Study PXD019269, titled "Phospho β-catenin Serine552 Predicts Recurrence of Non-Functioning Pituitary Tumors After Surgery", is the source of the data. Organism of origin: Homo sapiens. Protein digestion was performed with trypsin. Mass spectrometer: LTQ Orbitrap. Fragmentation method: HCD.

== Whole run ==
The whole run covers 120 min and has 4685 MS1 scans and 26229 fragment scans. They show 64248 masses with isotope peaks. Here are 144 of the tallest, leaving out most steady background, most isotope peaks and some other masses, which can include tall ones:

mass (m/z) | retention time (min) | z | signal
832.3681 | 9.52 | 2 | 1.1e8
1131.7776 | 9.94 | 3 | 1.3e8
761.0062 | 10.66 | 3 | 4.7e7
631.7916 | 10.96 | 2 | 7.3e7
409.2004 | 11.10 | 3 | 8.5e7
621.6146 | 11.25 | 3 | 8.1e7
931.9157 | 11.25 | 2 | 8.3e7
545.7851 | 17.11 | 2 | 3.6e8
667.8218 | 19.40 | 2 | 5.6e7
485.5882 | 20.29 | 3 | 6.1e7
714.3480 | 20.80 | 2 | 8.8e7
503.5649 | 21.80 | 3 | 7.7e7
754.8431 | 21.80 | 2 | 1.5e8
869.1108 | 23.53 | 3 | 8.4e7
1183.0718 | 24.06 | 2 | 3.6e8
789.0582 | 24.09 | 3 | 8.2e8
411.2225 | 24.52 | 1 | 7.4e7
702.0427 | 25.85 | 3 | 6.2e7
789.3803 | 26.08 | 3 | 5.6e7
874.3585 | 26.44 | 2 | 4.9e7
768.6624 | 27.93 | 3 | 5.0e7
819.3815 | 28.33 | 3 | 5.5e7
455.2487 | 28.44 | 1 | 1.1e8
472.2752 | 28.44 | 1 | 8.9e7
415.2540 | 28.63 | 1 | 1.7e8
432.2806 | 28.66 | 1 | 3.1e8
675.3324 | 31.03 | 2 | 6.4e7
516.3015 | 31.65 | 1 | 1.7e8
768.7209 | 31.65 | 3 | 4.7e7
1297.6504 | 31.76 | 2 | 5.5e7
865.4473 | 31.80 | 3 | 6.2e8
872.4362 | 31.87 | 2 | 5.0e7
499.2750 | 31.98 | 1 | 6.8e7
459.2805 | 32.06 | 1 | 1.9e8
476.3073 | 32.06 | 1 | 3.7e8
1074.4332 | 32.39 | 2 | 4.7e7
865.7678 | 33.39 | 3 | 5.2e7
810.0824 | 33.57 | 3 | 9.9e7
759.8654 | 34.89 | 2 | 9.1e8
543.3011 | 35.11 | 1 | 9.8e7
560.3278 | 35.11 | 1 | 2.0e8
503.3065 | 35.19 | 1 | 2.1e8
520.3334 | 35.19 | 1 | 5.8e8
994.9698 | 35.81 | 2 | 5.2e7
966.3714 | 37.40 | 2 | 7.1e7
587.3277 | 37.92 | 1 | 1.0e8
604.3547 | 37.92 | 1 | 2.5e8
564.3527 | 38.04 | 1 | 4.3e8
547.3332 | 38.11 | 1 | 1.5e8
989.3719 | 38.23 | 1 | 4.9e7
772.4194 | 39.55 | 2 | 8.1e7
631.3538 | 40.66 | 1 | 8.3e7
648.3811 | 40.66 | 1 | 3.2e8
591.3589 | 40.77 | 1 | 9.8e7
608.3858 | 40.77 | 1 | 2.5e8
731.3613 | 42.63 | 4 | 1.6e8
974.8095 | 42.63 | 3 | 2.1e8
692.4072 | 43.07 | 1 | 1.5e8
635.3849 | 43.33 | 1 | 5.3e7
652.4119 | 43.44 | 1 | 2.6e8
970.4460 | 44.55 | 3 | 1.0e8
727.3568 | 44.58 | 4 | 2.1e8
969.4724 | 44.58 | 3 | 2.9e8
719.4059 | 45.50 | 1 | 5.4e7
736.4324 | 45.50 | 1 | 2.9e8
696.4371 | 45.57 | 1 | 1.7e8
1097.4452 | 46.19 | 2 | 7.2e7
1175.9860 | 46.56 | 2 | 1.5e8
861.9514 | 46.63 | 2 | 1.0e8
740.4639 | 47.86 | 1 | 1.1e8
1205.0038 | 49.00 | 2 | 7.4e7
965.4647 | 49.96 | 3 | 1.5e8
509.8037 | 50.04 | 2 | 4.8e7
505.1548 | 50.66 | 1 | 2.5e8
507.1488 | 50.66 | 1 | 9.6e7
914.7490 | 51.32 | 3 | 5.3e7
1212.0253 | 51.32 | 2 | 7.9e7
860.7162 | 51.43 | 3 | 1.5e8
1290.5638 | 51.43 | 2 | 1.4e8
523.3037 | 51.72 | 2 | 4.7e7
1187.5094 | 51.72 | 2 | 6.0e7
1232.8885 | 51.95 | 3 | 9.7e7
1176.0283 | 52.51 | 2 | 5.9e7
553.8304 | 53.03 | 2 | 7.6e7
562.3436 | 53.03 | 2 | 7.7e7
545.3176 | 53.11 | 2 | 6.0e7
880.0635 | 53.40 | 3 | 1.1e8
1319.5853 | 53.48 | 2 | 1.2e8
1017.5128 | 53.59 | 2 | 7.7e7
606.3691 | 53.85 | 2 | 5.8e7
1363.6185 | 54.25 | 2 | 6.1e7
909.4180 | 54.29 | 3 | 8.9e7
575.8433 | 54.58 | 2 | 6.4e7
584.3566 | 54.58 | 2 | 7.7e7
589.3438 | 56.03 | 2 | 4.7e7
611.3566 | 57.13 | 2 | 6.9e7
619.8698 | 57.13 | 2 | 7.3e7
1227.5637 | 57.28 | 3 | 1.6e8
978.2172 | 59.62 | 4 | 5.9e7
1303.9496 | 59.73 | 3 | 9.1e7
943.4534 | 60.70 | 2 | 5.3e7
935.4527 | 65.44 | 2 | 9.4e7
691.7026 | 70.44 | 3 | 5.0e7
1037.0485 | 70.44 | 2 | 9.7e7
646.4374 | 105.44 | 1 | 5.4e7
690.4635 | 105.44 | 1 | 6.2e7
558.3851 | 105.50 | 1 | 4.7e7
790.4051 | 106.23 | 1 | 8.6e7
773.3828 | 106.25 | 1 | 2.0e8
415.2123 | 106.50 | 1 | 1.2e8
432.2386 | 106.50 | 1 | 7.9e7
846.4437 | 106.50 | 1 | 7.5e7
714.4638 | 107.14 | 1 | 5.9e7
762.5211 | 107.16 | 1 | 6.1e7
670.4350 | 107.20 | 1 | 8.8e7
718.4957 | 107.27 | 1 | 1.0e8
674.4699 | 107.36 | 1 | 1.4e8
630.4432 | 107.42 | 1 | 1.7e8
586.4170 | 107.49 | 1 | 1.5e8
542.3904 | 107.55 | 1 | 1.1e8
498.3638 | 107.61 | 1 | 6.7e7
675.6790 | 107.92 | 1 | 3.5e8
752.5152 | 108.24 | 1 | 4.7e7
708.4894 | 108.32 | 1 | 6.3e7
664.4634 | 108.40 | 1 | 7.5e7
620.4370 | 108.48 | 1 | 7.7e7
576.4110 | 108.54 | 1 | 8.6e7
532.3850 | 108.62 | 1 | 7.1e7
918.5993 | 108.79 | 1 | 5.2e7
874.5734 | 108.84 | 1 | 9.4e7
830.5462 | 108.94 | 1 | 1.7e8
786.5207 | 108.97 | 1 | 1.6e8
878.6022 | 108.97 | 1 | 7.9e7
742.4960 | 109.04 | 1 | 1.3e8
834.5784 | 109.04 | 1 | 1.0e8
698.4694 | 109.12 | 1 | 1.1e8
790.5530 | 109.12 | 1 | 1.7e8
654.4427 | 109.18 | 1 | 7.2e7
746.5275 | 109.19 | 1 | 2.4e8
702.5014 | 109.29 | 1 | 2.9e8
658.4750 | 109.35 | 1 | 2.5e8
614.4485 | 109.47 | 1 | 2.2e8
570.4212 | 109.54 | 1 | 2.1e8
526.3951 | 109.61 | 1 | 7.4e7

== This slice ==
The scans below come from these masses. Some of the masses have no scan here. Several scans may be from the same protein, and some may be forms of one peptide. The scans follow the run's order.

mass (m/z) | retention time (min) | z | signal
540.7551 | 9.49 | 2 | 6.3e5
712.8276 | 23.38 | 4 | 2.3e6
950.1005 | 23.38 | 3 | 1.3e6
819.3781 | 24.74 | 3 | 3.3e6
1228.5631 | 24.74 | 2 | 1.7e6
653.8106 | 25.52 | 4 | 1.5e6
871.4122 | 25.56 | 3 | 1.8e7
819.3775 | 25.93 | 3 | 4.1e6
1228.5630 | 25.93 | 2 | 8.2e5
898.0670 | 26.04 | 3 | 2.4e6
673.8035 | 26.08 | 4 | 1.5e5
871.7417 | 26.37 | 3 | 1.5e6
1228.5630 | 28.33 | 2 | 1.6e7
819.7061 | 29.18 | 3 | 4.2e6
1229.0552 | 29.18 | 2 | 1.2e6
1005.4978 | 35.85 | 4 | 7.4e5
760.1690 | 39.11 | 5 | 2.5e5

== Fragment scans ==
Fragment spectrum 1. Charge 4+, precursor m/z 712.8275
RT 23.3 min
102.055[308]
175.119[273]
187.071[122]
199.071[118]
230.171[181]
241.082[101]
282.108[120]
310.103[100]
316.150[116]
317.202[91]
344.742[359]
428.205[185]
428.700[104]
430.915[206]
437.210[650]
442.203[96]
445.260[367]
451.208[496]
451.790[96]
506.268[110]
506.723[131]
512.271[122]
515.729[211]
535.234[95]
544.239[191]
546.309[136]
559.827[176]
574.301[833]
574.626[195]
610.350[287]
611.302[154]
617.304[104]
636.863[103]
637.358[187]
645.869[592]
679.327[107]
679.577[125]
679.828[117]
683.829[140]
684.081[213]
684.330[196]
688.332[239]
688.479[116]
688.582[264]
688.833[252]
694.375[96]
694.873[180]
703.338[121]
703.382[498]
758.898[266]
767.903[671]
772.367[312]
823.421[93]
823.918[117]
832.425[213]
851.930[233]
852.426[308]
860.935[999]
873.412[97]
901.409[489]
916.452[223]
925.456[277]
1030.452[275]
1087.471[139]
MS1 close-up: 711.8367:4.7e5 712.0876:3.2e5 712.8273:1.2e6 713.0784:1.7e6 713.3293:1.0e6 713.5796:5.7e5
Putative peptide: [TMT6plex]-SQEES[Phospho]EEGEEDATSEVDK[TMT6plex]RR
How sure: 0.99
Peak assignments: y13^2 (860.94), b3 (574.30), y11^2 (767.90), y9^2 (645.87), y10^2 (703.38), b6-H3PO4 (901.41), b2 (445.26), y3^2 (344.74), b5-H3PO4 (772.37), immonium E (102.06), y13-NH3^2 (852.43), y8^2 (610.35), y14^2 (925.46), b7-H3PO4 (1030.45), y1 (175.12), y11-H2O^2 (758.90), prec-H3PO4^4 iso1 (688.58), prec-H3PO4^4 iso2 (688.83), prec-H3PO4^4 (688.33), y13-H2O^2 (851.93), y14-H2O^2 (916.45), y12^2 (832.43), y9^3 (430.92), y9-NH3^2 (637.36), whole tag (230.17), y10-NH3^2 (694.87), y7^2 (559.83), b8-H3PO4 (1087.47), a3 (546.31), EG internal (187.07), y11^3 (512.27), y12-NH3^2 (823.92), y3 (688.48), SEV internal (316.15), y14^3 (617.30), y9-H2O^2 (636.86), y5^2 (451.79), y10-H2O^2 (694.38), y12-H2O^2 (823.42), b1 (317.20)

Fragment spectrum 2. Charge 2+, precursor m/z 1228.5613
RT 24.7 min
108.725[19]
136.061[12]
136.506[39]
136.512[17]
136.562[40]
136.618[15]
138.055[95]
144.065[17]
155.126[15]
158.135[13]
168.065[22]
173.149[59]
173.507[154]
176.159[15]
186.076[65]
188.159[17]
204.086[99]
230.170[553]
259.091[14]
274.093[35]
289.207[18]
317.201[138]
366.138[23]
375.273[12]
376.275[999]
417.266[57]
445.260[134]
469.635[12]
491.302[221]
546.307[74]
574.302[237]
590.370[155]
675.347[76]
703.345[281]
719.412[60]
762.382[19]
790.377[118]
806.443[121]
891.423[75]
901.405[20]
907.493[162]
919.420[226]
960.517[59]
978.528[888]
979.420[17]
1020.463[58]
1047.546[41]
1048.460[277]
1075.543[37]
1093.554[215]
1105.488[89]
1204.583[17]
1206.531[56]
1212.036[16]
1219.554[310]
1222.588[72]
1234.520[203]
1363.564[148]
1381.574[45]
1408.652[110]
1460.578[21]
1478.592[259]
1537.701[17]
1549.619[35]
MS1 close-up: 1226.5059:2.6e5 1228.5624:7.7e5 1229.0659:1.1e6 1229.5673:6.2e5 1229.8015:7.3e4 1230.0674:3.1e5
Against scan 1, this peptide measures about 392.17 Da lighter. Shared peaks include scan 1's b1, b2 and b3.
Putative peptide: [TMT6plex]-SQEESEEGEEDATSEVDK[TMT6plex]
How sure: 0.99
Peak assignments: y1 (376.28), y7 (978.53), whole tag (230.17), prec-H2O^2 (1219.55), b4 (703.35), b7 (1048.46), b11 (1478.59), b3 (574.30), b6 (919.42), y2 (491.30), y8 (1093.55), b9 (1234.52), y6 (907.49), y3 (590.37), b10 (1363.56), b1 (317.20), b2 (445.26), y5 (806.44), b5 (790.38), y11 (1408.65), b8 (1105.49), a4 (675.35), a6 (891.42), a3 (546.31), y9 (1222.59), y4 (719.41), y7-H2O (960.52), a7 (1020.46), a2 (417.27), a9 (1206.53), y8-H2O (1075.54), b12 (1549.62), b11-H2O (1460.58), b6-H2O (901.41), a5 (762.38), a1 (289.21), y12 (1537.70), y9-H2O (1204.58), EE internal (259.09)

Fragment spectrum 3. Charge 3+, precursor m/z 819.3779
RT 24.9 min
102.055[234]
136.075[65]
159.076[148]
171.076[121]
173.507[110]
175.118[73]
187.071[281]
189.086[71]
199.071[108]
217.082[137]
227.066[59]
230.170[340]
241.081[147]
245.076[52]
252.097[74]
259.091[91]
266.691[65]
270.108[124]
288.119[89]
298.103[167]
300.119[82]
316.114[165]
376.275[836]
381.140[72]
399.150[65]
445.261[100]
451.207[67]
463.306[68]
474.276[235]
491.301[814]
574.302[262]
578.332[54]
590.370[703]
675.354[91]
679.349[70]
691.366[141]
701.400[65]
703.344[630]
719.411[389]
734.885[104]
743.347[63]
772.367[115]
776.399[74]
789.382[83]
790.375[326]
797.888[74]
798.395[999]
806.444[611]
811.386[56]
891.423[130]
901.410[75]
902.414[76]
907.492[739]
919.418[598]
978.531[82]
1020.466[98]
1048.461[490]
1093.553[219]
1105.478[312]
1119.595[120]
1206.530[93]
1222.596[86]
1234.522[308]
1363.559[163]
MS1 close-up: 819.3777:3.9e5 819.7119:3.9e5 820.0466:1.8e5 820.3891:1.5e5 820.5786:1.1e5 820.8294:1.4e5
Same neutral mass as scan 2, at another charge and at about the same time. Recurring here: that scan's y2, y3, y4, y5, y6, y7, y8 and y9.
Putative peptide: [TMT6plex]-SQEESEEGEEDATSEVDK[TMT6plex]
How sure: 0.99
Peak assignments: y1 (376.28), y2 (491.30), y6 (907.49), y3 (590.37), b4 (703.34), y5 (806.44), b6 (919.42), b7 (1048.46), y4 (719.41), whole tag (230.17), b5 (790.38), b8 (1105.48), b9 (1234.52), EG internal (187.07), b3 (574.30), y2-NH3 (474.28), immonium E (102.06), y8 (1093.55), EEG-H2O internal (298.10), EEG internal (316.11), b10 (1363.56), EG-CO internal (159.08), EE-H2O internal (241.08), ES internal (217.08), a6 (891.42), DAT-H2O internal (270.11), TS-H2O internal (171.08), b5-H2O (772.37), ES-H2O internal (199.07), b2 (445.26), a7 (1020.47), a9 (1206.53), EE internal (259.09), DAT internal (288.12), y9 (1222.60), y7 (978.53), b6-H2O iso1 (902.41), b6-H2O (901.41), TS internal (189.09), y4-H2O (701.40), ED-H2O internal (227.07), ED internal (245.08)

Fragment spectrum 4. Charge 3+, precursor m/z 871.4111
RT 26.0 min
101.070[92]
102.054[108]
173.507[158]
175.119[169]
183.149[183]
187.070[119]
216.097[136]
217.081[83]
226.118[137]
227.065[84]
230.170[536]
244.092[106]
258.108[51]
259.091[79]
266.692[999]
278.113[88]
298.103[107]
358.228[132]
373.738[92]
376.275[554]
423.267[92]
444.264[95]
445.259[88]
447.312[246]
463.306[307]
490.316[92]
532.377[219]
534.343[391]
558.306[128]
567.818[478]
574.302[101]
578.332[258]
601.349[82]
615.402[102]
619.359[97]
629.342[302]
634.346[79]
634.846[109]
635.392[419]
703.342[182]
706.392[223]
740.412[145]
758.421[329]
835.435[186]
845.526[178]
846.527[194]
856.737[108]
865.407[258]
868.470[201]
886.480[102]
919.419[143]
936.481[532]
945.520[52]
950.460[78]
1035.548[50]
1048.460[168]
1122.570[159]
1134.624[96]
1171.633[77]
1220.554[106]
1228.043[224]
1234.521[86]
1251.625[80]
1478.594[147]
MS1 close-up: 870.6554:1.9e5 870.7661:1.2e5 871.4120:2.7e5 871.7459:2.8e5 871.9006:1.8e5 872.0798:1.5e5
Relative to scan 3, this peptide measures about 156.10 Da heavier. The peaks in common include that scan's b2, b3, b4, b6, b7 and b9. Moved by the same mass: scan 3's y1 to 532.38 (y2 here), y7 to 1134.62 (y8 here).
Putative peptide: [TMT6plex]-SQEESEEGEEDATSEVDK[TMT6plex]R
How sure: 0.99
Peak assignments: y2^2 (266.69), whole tag (230.17), y8^2 (567.82), prec-H2O^3 (865.41), y2 (532.38), b4 (703.34), y1 (175.12), b7 (1048.46), b11 (1478.59), b6 (919.42), immonium E (102.05), b3 (574.30), y8 (1134.62), immonium Q (101.07), y4^2 (373.74), b2 (445.26), b9 (1234.52), y6-NH3 (945.52)

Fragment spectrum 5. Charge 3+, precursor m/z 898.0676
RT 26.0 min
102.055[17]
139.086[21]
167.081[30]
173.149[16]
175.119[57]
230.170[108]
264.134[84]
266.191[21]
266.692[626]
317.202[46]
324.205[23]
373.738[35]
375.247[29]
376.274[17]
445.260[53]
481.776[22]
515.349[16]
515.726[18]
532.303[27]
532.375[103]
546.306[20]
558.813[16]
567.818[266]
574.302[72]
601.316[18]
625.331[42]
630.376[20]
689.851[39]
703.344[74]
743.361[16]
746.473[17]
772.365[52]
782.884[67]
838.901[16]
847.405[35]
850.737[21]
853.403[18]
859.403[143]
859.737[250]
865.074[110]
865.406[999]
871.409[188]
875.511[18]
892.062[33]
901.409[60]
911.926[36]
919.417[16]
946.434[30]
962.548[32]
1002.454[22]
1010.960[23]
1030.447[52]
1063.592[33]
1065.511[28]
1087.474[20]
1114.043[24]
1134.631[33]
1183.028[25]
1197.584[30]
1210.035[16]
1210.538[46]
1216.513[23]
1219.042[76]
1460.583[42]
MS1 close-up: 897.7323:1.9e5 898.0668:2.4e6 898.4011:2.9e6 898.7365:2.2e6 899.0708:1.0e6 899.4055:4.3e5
Relative to scan 4, the neutral mass is about 79.97 Da heavier. Shared peaks include scan 4's b3, b4, y1, y2, y2^2, y4^2, y8 and y8^2.
Putative peptide: [TMT6plex]-SQEES[Phospho]EEGEEDATSEVDK[TMT6plex]R
How sure: 0.99
Peak assignments: prec-H3PO4^3 (865.41), y2^2 (266.69), y8^2 (567.82), whole tag (230.17), y2 (532.38), b4 (703.34), b3 (574.30), y12^2 (782.88), b6-H3PO4 (901.41), y1 (175.12), b2 (445.26), b5-H3PO4 (772.37), b7-H3PO4 (1030.45), b1 (317.20), y9^2 (625.33), b11-H3PO4 (1460.58), y10^2 (689.85), y14^2 (911.93), y4^2 (373.74), y13^2 (847.41), y7 (1063.59), prec-H2O^3 (892.06), y8 (1134.63), y6 (962.55), y15-H3PO4^2 (946.43), y7^2 (532.30), y3^2 (324.21), y16-H3PO4^2 (1010.96), b9-H3PO4 (1216.51), y6^2 (481.78), y3-NH3 (630.38), a3 (546.31), b8-H3PO4 (1087.47), y5 (875.51), y4 (746.47), immonium E (102.06), y2-NH3 (515.35), y8-H2O^2 (558.81)

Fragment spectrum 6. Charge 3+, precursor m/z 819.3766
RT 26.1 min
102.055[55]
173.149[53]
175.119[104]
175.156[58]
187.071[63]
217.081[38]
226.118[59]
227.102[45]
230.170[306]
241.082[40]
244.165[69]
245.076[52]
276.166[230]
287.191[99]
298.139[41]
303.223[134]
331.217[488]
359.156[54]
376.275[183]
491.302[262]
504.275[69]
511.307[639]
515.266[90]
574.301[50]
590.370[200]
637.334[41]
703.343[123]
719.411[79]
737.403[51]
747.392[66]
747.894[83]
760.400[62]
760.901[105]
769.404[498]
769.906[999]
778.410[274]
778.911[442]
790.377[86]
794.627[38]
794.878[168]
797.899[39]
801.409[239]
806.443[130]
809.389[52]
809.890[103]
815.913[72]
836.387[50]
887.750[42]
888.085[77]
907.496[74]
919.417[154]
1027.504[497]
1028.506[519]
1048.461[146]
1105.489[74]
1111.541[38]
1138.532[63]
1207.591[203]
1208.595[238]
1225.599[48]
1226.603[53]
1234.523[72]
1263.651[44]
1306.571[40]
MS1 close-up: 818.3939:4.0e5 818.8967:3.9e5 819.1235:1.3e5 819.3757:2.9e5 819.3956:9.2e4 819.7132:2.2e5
Same neutral mass as scan 2, in a different charge state. Recurring here: scan 2's b8, b9, y1, y2, y3, y4, y5 and y6.
Putative peptide: [TMT6plex]-SQEESEEGEEDATSEVDK[TMT6plex]
How sure: 0.99
Peak assignments: whole tag (230.17), y2 (491.30), y3 (590.37), y1 (376.28), b6 (919.42), b7 (1048.46), y5 (806.44), b4 (703.34), b5 (790.38), y4 (719.41), b8 (1105.49), y6 (907.50), b9 (1234.52), immonium E (102.06), b3 (574.30)

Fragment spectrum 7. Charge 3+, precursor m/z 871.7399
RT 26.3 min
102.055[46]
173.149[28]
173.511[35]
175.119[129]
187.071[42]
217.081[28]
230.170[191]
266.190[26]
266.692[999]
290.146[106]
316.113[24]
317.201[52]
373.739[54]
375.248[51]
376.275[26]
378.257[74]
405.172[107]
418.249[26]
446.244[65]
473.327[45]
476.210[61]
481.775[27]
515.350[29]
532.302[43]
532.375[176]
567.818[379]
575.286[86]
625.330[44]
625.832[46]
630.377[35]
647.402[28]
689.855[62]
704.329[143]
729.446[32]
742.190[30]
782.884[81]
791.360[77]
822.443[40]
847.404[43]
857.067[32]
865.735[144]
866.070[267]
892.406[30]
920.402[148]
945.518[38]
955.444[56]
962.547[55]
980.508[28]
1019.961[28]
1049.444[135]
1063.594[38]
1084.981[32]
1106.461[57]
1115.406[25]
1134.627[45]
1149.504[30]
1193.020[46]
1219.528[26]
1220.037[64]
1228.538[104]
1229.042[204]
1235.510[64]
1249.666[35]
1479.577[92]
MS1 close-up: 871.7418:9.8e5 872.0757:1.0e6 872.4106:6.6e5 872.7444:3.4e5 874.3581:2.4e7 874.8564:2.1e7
Compared with scan 4, this peptide measures about 0.99 Da heavier. Shared peaks include that scan's y1, y2, y2^2, y4^2, y8 and y8^2. Shifted by that mass: scan 4's b2 to 446.24, b3 to 575.29, b4 to 704.33, b6 to 920.40, b7 to 1049.44.
Putative peptide: [TMT6plex]-SQ[Deamidated]EESEEGEEDATSEVDK[TMT6plex]R
How sure: 0.99
Peak assignments: y2^2 (266.69), y8^2 (567.82), prec-NH3^3 (866.07), whole tag (230.17), y2 (532.38), b6 (920.40), prec-H2O^3 (865.74), b4 (704.33), b7 (1049.44), y1 (175.12), b11 (1479.58), b3 (575.29), y12^2 (782.88), b5 (791.36), b2 (446.24), b18^2 (1220.04), b9 (1235.51), y10^2 (689.86), b8 (1106.46), y15^2 (955.44), y6 (962.55), y4^2 (373.74), b1 (317.20), immonium E (102.06), y9^2 iso1 (625.83), y8 (1134.63), y9^2 (625.33), y13^2 (847.40), y7^2 (532.30), EG internal (187.07), y6-NH3 (945.52), y7 (1063.59), y9 (1249.67), y3-NH3 (630.38), y4-NH3 (729.45), a6 (892.41), y2-NH3 (515.35), y16^2 (1019.96), ES internal (217.08), y3 (647.40), y6^2 (481.78), a2 (418.25), EEG internal (316.11)

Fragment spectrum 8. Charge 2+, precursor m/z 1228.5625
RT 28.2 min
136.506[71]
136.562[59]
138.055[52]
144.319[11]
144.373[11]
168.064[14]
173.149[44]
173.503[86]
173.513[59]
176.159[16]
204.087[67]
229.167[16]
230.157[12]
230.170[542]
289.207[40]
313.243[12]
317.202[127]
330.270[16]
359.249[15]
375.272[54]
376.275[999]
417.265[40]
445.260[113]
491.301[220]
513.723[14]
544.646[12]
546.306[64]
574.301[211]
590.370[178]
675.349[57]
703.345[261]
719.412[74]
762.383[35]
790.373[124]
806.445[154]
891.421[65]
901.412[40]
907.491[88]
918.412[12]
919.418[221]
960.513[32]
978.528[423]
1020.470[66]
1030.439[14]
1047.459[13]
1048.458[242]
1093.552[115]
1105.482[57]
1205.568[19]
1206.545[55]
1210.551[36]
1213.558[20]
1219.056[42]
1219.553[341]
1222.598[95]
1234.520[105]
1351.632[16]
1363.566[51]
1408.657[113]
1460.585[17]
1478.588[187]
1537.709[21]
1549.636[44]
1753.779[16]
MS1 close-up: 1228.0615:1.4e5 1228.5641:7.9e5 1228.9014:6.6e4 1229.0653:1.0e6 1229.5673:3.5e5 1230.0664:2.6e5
The same neutral mass as scan 3, in a different charge state, but 3 min later. Shared peaks include scan 3's y2, y3, y4, y5, y6, y7, y8 and y9.
Putative peptide: [TMT6plex]-SQEESEEGEEDATSEVDK[TMT6plex]
How sure: 0.99
Peak assignments: y1 (376.28), whole tag (230.17), y7 (978.53), prec-H2O^2 (1219.55), b4 (703.35), b7 (1048.46), b6 (919.42), y2 (491.30), b3 (574.30), b11 (1478.59), y3 (590.37), y5 (806.45), b1 (317.20), b5 (790.37), y8 (1093.55), y11 (1408.66), b2 (445.26), b9 (1234.52), y9 (1222.60), y6 (907.49), y4 (719.41), a7 (1020.47), a6 (891.42), a3 (546.31), b8 (1105.48), a4 (675.35), b10 (1363.57), b12 (1549.64), b6-H2O (901.41), a1 (289.21), a2 (417.27), a5 (762.38), y7-H2O (960.51), y12 (1537.71), y9-NH3 (1205.57), b11-H2O (1460.59), y10 (1351.63), y14 (1753.78), y1-NH3 (359.25)

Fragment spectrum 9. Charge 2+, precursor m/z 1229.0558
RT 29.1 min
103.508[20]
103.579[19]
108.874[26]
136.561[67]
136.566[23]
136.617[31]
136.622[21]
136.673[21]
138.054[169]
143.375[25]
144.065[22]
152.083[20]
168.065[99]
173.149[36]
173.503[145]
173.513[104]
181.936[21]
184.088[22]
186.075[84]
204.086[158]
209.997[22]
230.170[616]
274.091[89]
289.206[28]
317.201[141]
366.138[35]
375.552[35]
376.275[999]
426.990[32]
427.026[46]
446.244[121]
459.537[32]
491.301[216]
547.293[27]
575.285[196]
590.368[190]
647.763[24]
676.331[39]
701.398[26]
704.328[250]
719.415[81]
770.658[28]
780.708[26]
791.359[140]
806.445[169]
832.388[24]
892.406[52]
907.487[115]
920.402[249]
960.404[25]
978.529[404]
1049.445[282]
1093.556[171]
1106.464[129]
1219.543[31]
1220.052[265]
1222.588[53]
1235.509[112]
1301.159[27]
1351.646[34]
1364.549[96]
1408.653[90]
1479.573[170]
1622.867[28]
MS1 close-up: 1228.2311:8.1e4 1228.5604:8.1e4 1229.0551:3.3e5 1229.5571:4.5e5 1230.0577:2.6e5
Relative to scan 3, the neutral mass is about 0.99 Da heavier. Shared peaks include scan 3's y2, y3, y4, y5, y6, y7, y8 and y9. Shifted by that mass: that scan's b2 to 446.24, b3 to 575.29, b4 to 704.33, b5 to 791.36, b6 to 920.40.
Putative peptide: [TMT6plex]-SQ[Deamidated]EESEEGEEDATSEVDK[TMT6plex]
How sure: 0.99
Peak assignments: y1 (376.28), whole tag (230.17), y7 (978.53), b7 (1049.45), prec-H2O^2 (1220.05), b4 (704.33), b6 (920.40), y2 (491.30), b3 (575.29), y3 (590.37), y8 (1093.56), b11 (1479.57), y5 (806.45), b1 (317.20), b5 (791.36), b8 (1106.46), b2 (446.24), y6 (907.49), b9 (1235.51), b10 (1364.55), y11 (1408.65), y4 (719.42), y9 (1222.59), a6 (892.41), a4 (676.33), y10 (1351.65), a1 (289.21), a3 (547.29), y4-H2O (701.40)

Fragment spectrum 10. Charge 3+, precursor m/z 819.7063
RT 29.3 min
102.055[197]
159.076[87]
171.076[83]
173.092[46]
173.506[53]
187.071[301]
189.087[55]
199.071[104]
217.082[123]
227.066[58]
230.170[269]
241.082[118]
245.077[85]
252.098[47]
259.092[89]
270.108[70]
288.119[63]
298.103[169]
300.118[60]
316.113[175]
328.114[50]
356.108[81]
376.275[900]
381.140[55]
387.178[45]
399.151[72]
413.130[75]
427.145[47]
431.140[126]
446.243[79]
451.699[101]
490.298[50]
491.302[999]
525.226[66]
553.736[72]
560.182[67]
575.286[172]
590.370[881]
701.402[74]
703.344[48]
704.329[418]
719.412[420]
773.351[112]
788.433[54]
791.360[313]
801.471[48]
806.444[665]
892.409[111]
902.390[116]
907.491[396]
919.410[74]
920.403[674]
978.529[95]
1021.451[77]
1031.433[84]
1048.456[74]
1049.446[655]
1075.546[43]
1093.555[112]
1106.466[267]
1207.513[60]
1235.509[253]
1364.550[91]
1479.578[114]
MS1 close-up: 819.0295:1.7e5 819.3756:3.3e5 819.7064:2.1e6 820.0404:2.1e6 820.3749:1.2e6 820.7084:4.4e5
Same neutral mass as scan 9, at another charge and at about the same time. Recurring here: that scan's y1, y2, y3, y4, y5, y6, y7 and y8.
Putative peptide: [TMT6plex]-SQ[Deamidated]EESEEGEEDATSEVDK[TMT6plex]
How sure: 0.98
Peak assignments: y2 (491.30), y1 (376.28), y3 (590.37), b6 (920.40), y5 (806.44), b7 (1049.45), y4 (719.41), b4 (704.33), y6 (907.49), b5 (791.36), EG internal (187.07), whole tag (230.17), b8 (1106.47), b9 (1235.51), immonium E (102.06), EEG internal (316.11), b3 (575.29), EEG-H2O internal (298.10), GEED internal (431.14), ES internal (217.08), Q[Deamidated]E-H2O internal (241.08), b6-H2O (902.39), b11 (1479.58), y8 (1093.56), b5-H2O (773.35), a6 (892.41), ES-H2O internal (199.07), y7 (978.53), b10 (1364.55), Q[Deamidated]E internal (259.09), EG-CO internal (159.08), ED internal (245.08), b7-H2O (1031.43), TS-H2O internal (171.08), b2 (446.24), a7 (1021.45), y4-H2O (701.40), DAT-H2O internal (270.11), DAT internal (288.12), a9 (1207.51), ED-H2O internal (227.07), TS internal (189.09), y5-H2O (788.43), AT internal (173.09), y8-H2O (1075.55)

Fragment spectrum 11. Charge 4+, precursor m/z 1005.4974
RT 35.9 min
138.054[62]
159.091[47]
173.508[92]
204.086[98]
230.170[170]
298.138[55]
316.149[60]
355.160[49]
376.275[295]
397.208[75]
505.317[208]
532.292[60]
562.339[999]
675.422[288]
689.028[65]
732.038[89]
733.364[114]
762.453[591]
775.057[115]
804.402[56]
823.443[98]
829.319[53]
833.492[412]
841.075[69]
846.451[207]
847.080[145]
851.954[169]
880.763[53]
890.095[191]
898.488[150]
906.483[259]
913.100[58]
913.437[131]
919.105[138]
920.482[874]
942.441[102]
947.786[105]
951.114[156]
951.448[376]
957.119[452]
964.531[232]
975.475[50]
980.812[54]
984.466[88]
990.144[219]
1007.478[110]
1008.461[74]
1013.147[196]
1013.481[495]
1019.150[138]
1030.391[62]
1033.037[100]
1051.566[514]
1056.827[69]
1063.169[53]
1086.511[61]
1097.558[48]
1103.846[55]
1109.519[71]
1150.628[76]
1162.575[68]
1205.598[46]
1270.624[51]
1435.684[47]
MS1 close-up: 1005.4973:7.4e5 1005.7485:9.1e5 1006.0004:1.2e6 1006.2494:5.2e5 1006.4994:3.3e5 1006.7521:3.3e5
Putative peptide: [TMT6plex]-SSQGGSLPSEEK[TMT6plex]GHPQEESEESNVSMASLGEK[TMT6plex]
How sure: 0.99
Peak assignments: y3 (562.34), b14^2 (920.48), y5 (762.45), y8 (1051.57), b23^3 (957.12), y6 (833.49), y1 (376.28), y4 (675.42), y7 (964.53), b24^3 (990.14), y2 (505.32), b7 (846.45), b21^3 (890.10), whole tag (230.17), b13^2 (851.95), b20^3 (847.08), b25^3 (1019.15), b22^3 (919.11), y15^2 (913.44), b18^3 (775.06), b6 (733.36), b16^2 (1033.04), b12^2 (823.44), b17^3 (732.04), y9 (1150.63), b16^3 (689.03), b27^3 (1086.51), b3 (532.29), PQE internal (355.16), b17^2 (1097.56), b19^2 (1205.60)

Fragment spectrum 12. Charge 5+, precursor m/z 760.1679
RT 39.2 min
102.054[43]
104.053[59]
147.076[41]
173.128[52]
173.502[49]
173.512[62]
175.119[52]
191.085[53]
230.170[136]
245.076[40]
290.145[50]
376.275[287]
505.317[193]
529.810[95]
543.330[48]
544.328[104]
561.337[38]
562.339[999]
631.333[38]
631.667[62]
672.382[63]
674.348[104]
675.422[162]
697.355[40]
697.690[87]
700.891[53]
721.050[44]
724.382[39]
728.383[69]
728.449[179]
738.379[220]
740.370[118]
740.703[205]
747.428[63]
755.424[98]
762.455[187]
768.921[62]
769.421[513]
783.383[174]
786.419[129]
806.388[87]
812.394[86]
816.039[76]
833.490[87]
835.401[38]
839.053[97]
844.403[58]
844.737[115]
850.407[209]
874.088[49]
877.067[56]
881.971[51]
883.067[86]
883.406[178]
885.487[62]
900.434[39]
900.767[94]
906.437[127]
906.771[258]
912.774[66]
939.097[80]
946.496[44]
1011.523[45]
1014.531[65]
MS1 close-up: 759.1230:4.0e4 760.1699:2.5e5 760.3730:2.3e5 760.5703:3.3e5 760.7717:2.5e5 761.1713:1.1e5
Putative peptide: [TMT6plex]-GGSLPSEEK[TMT6plex]GHPQEESEESNVS[Phospho]MASLGEK[TMT6plex]
How sure: 0.40
Could also be: [TMT6plex]-GGSLPSEEK[TMT6plex]GHPQEES[Phospho]EESNVSMASLGEK[TMT6plex] - 0.25; [TMT6plex]-GGSLPSEEK[TMT6plex]GHPQEESEES[Phospho]NVSMASLGEK[TMT6plex] - 0.25
Too few site-determining ions to place the modification firmly.
Peak assignments (first sequence): y3 (562.34), b11^2 (769.42), y1 (376.28), y2 (505.32), y5 (762.46), y4 (675.42), whole tag (230.17), b15^3 (674.35), b4 (544.33), y6 (833.49), b9^2 (672.38), b14^3 iso1 (631.67), immonium M (104.05), b10^2 (700.89), b13^2 (881.97), b14^2 (946.50), immonium E (102.05), b14^3 (631.33)

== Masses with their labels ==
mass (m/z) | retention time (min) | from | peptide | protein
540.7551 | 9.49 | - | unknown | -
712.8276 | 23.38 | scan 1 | [TMT6plex]-SQEES[Phospho]EEGEEDATSEVDK[TMT6plex]RR | CHGB
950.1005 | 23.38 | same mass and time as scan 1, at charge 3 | [TMT6plex]-SQEES[Phospho]EEGEEDATSEVDK[TMT6plex]RR | CHGB
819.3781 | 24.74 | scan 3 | [TMT6plex]-SQEESEEGEEDATSEVDK[TMT6plex] | CHGB
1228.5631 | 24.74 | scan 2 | [TMT6plex]-SQEESEEGEEDATSEVDK[TMT6plex] | CHGB
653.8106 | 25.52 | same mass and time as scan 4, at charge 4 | [TMT6plex]-SQEESEEGEEDATSEVDK[TMT6plex]R | CHGB
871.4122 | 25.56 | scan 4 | [TMT6plex]-SQEESEEGEEDATSEVDK[TMT6plex]R | CHGB
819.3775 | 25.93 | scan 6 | [TMT6plex]-SQEESEEGEEDATSEVDK[TMT6plex] | CHGB
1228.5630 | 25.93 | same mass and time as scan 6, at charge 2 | [TMT6plex]-SQEESEEGEEDATSEVDK[TMT6plex] | CHGB
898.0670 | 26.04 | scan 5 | [TMT6plex]-SQEES[Phospho]EEGEEDATSEVDK[TMT6plex]R | CHGB
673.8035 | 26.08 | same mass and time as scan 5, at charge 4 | [TMT6plex]-SQEES[Phospho]EEGEEDATSEVDK[TMT6plex]R | CHGB
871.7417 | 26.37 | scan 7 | [TMT6plex]-SQ[Deamidated]EESEEGEEDATSEVDK[TMT6plex]R | CHGB
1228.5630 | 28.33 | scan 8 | [TMT6plex]-SQEESEEGEEDATSEVDK[TMT6plex] | CHGB
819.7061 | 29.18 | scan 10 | [TMT6plex]-SQ[Deamidated]EESEEGEEDATSEVDK[TMT6plex] | CHGB
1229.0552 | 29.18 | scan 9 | [TMT6plex]-SQ[Deamidated]EESEEGEEDATSEVDK[TMT6plex] | CHGB
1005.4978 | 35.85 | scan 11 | [TMT6plex]-SSQGGSLPSEEK[TMT6plex]GHPQEESEESNVSMASLGEK[TMT6plex] | CHGB
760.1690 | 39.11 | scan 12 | [TMT6plex]-GGSLPSEEK[TMT6plex]GHPQEESEESNVS[Phospho]MASLGEK[TMT6plex] (site uncertain) | CHGB

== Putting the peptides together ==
- Scans 1, 2, 3, 4, 5, 6, 7, 8, 9, 10, 11 and 12: 5 peptides of Secretogranin-1 (CHGB, P05060). These scans cover residues 259-278 and 293-324 of its 677 residues.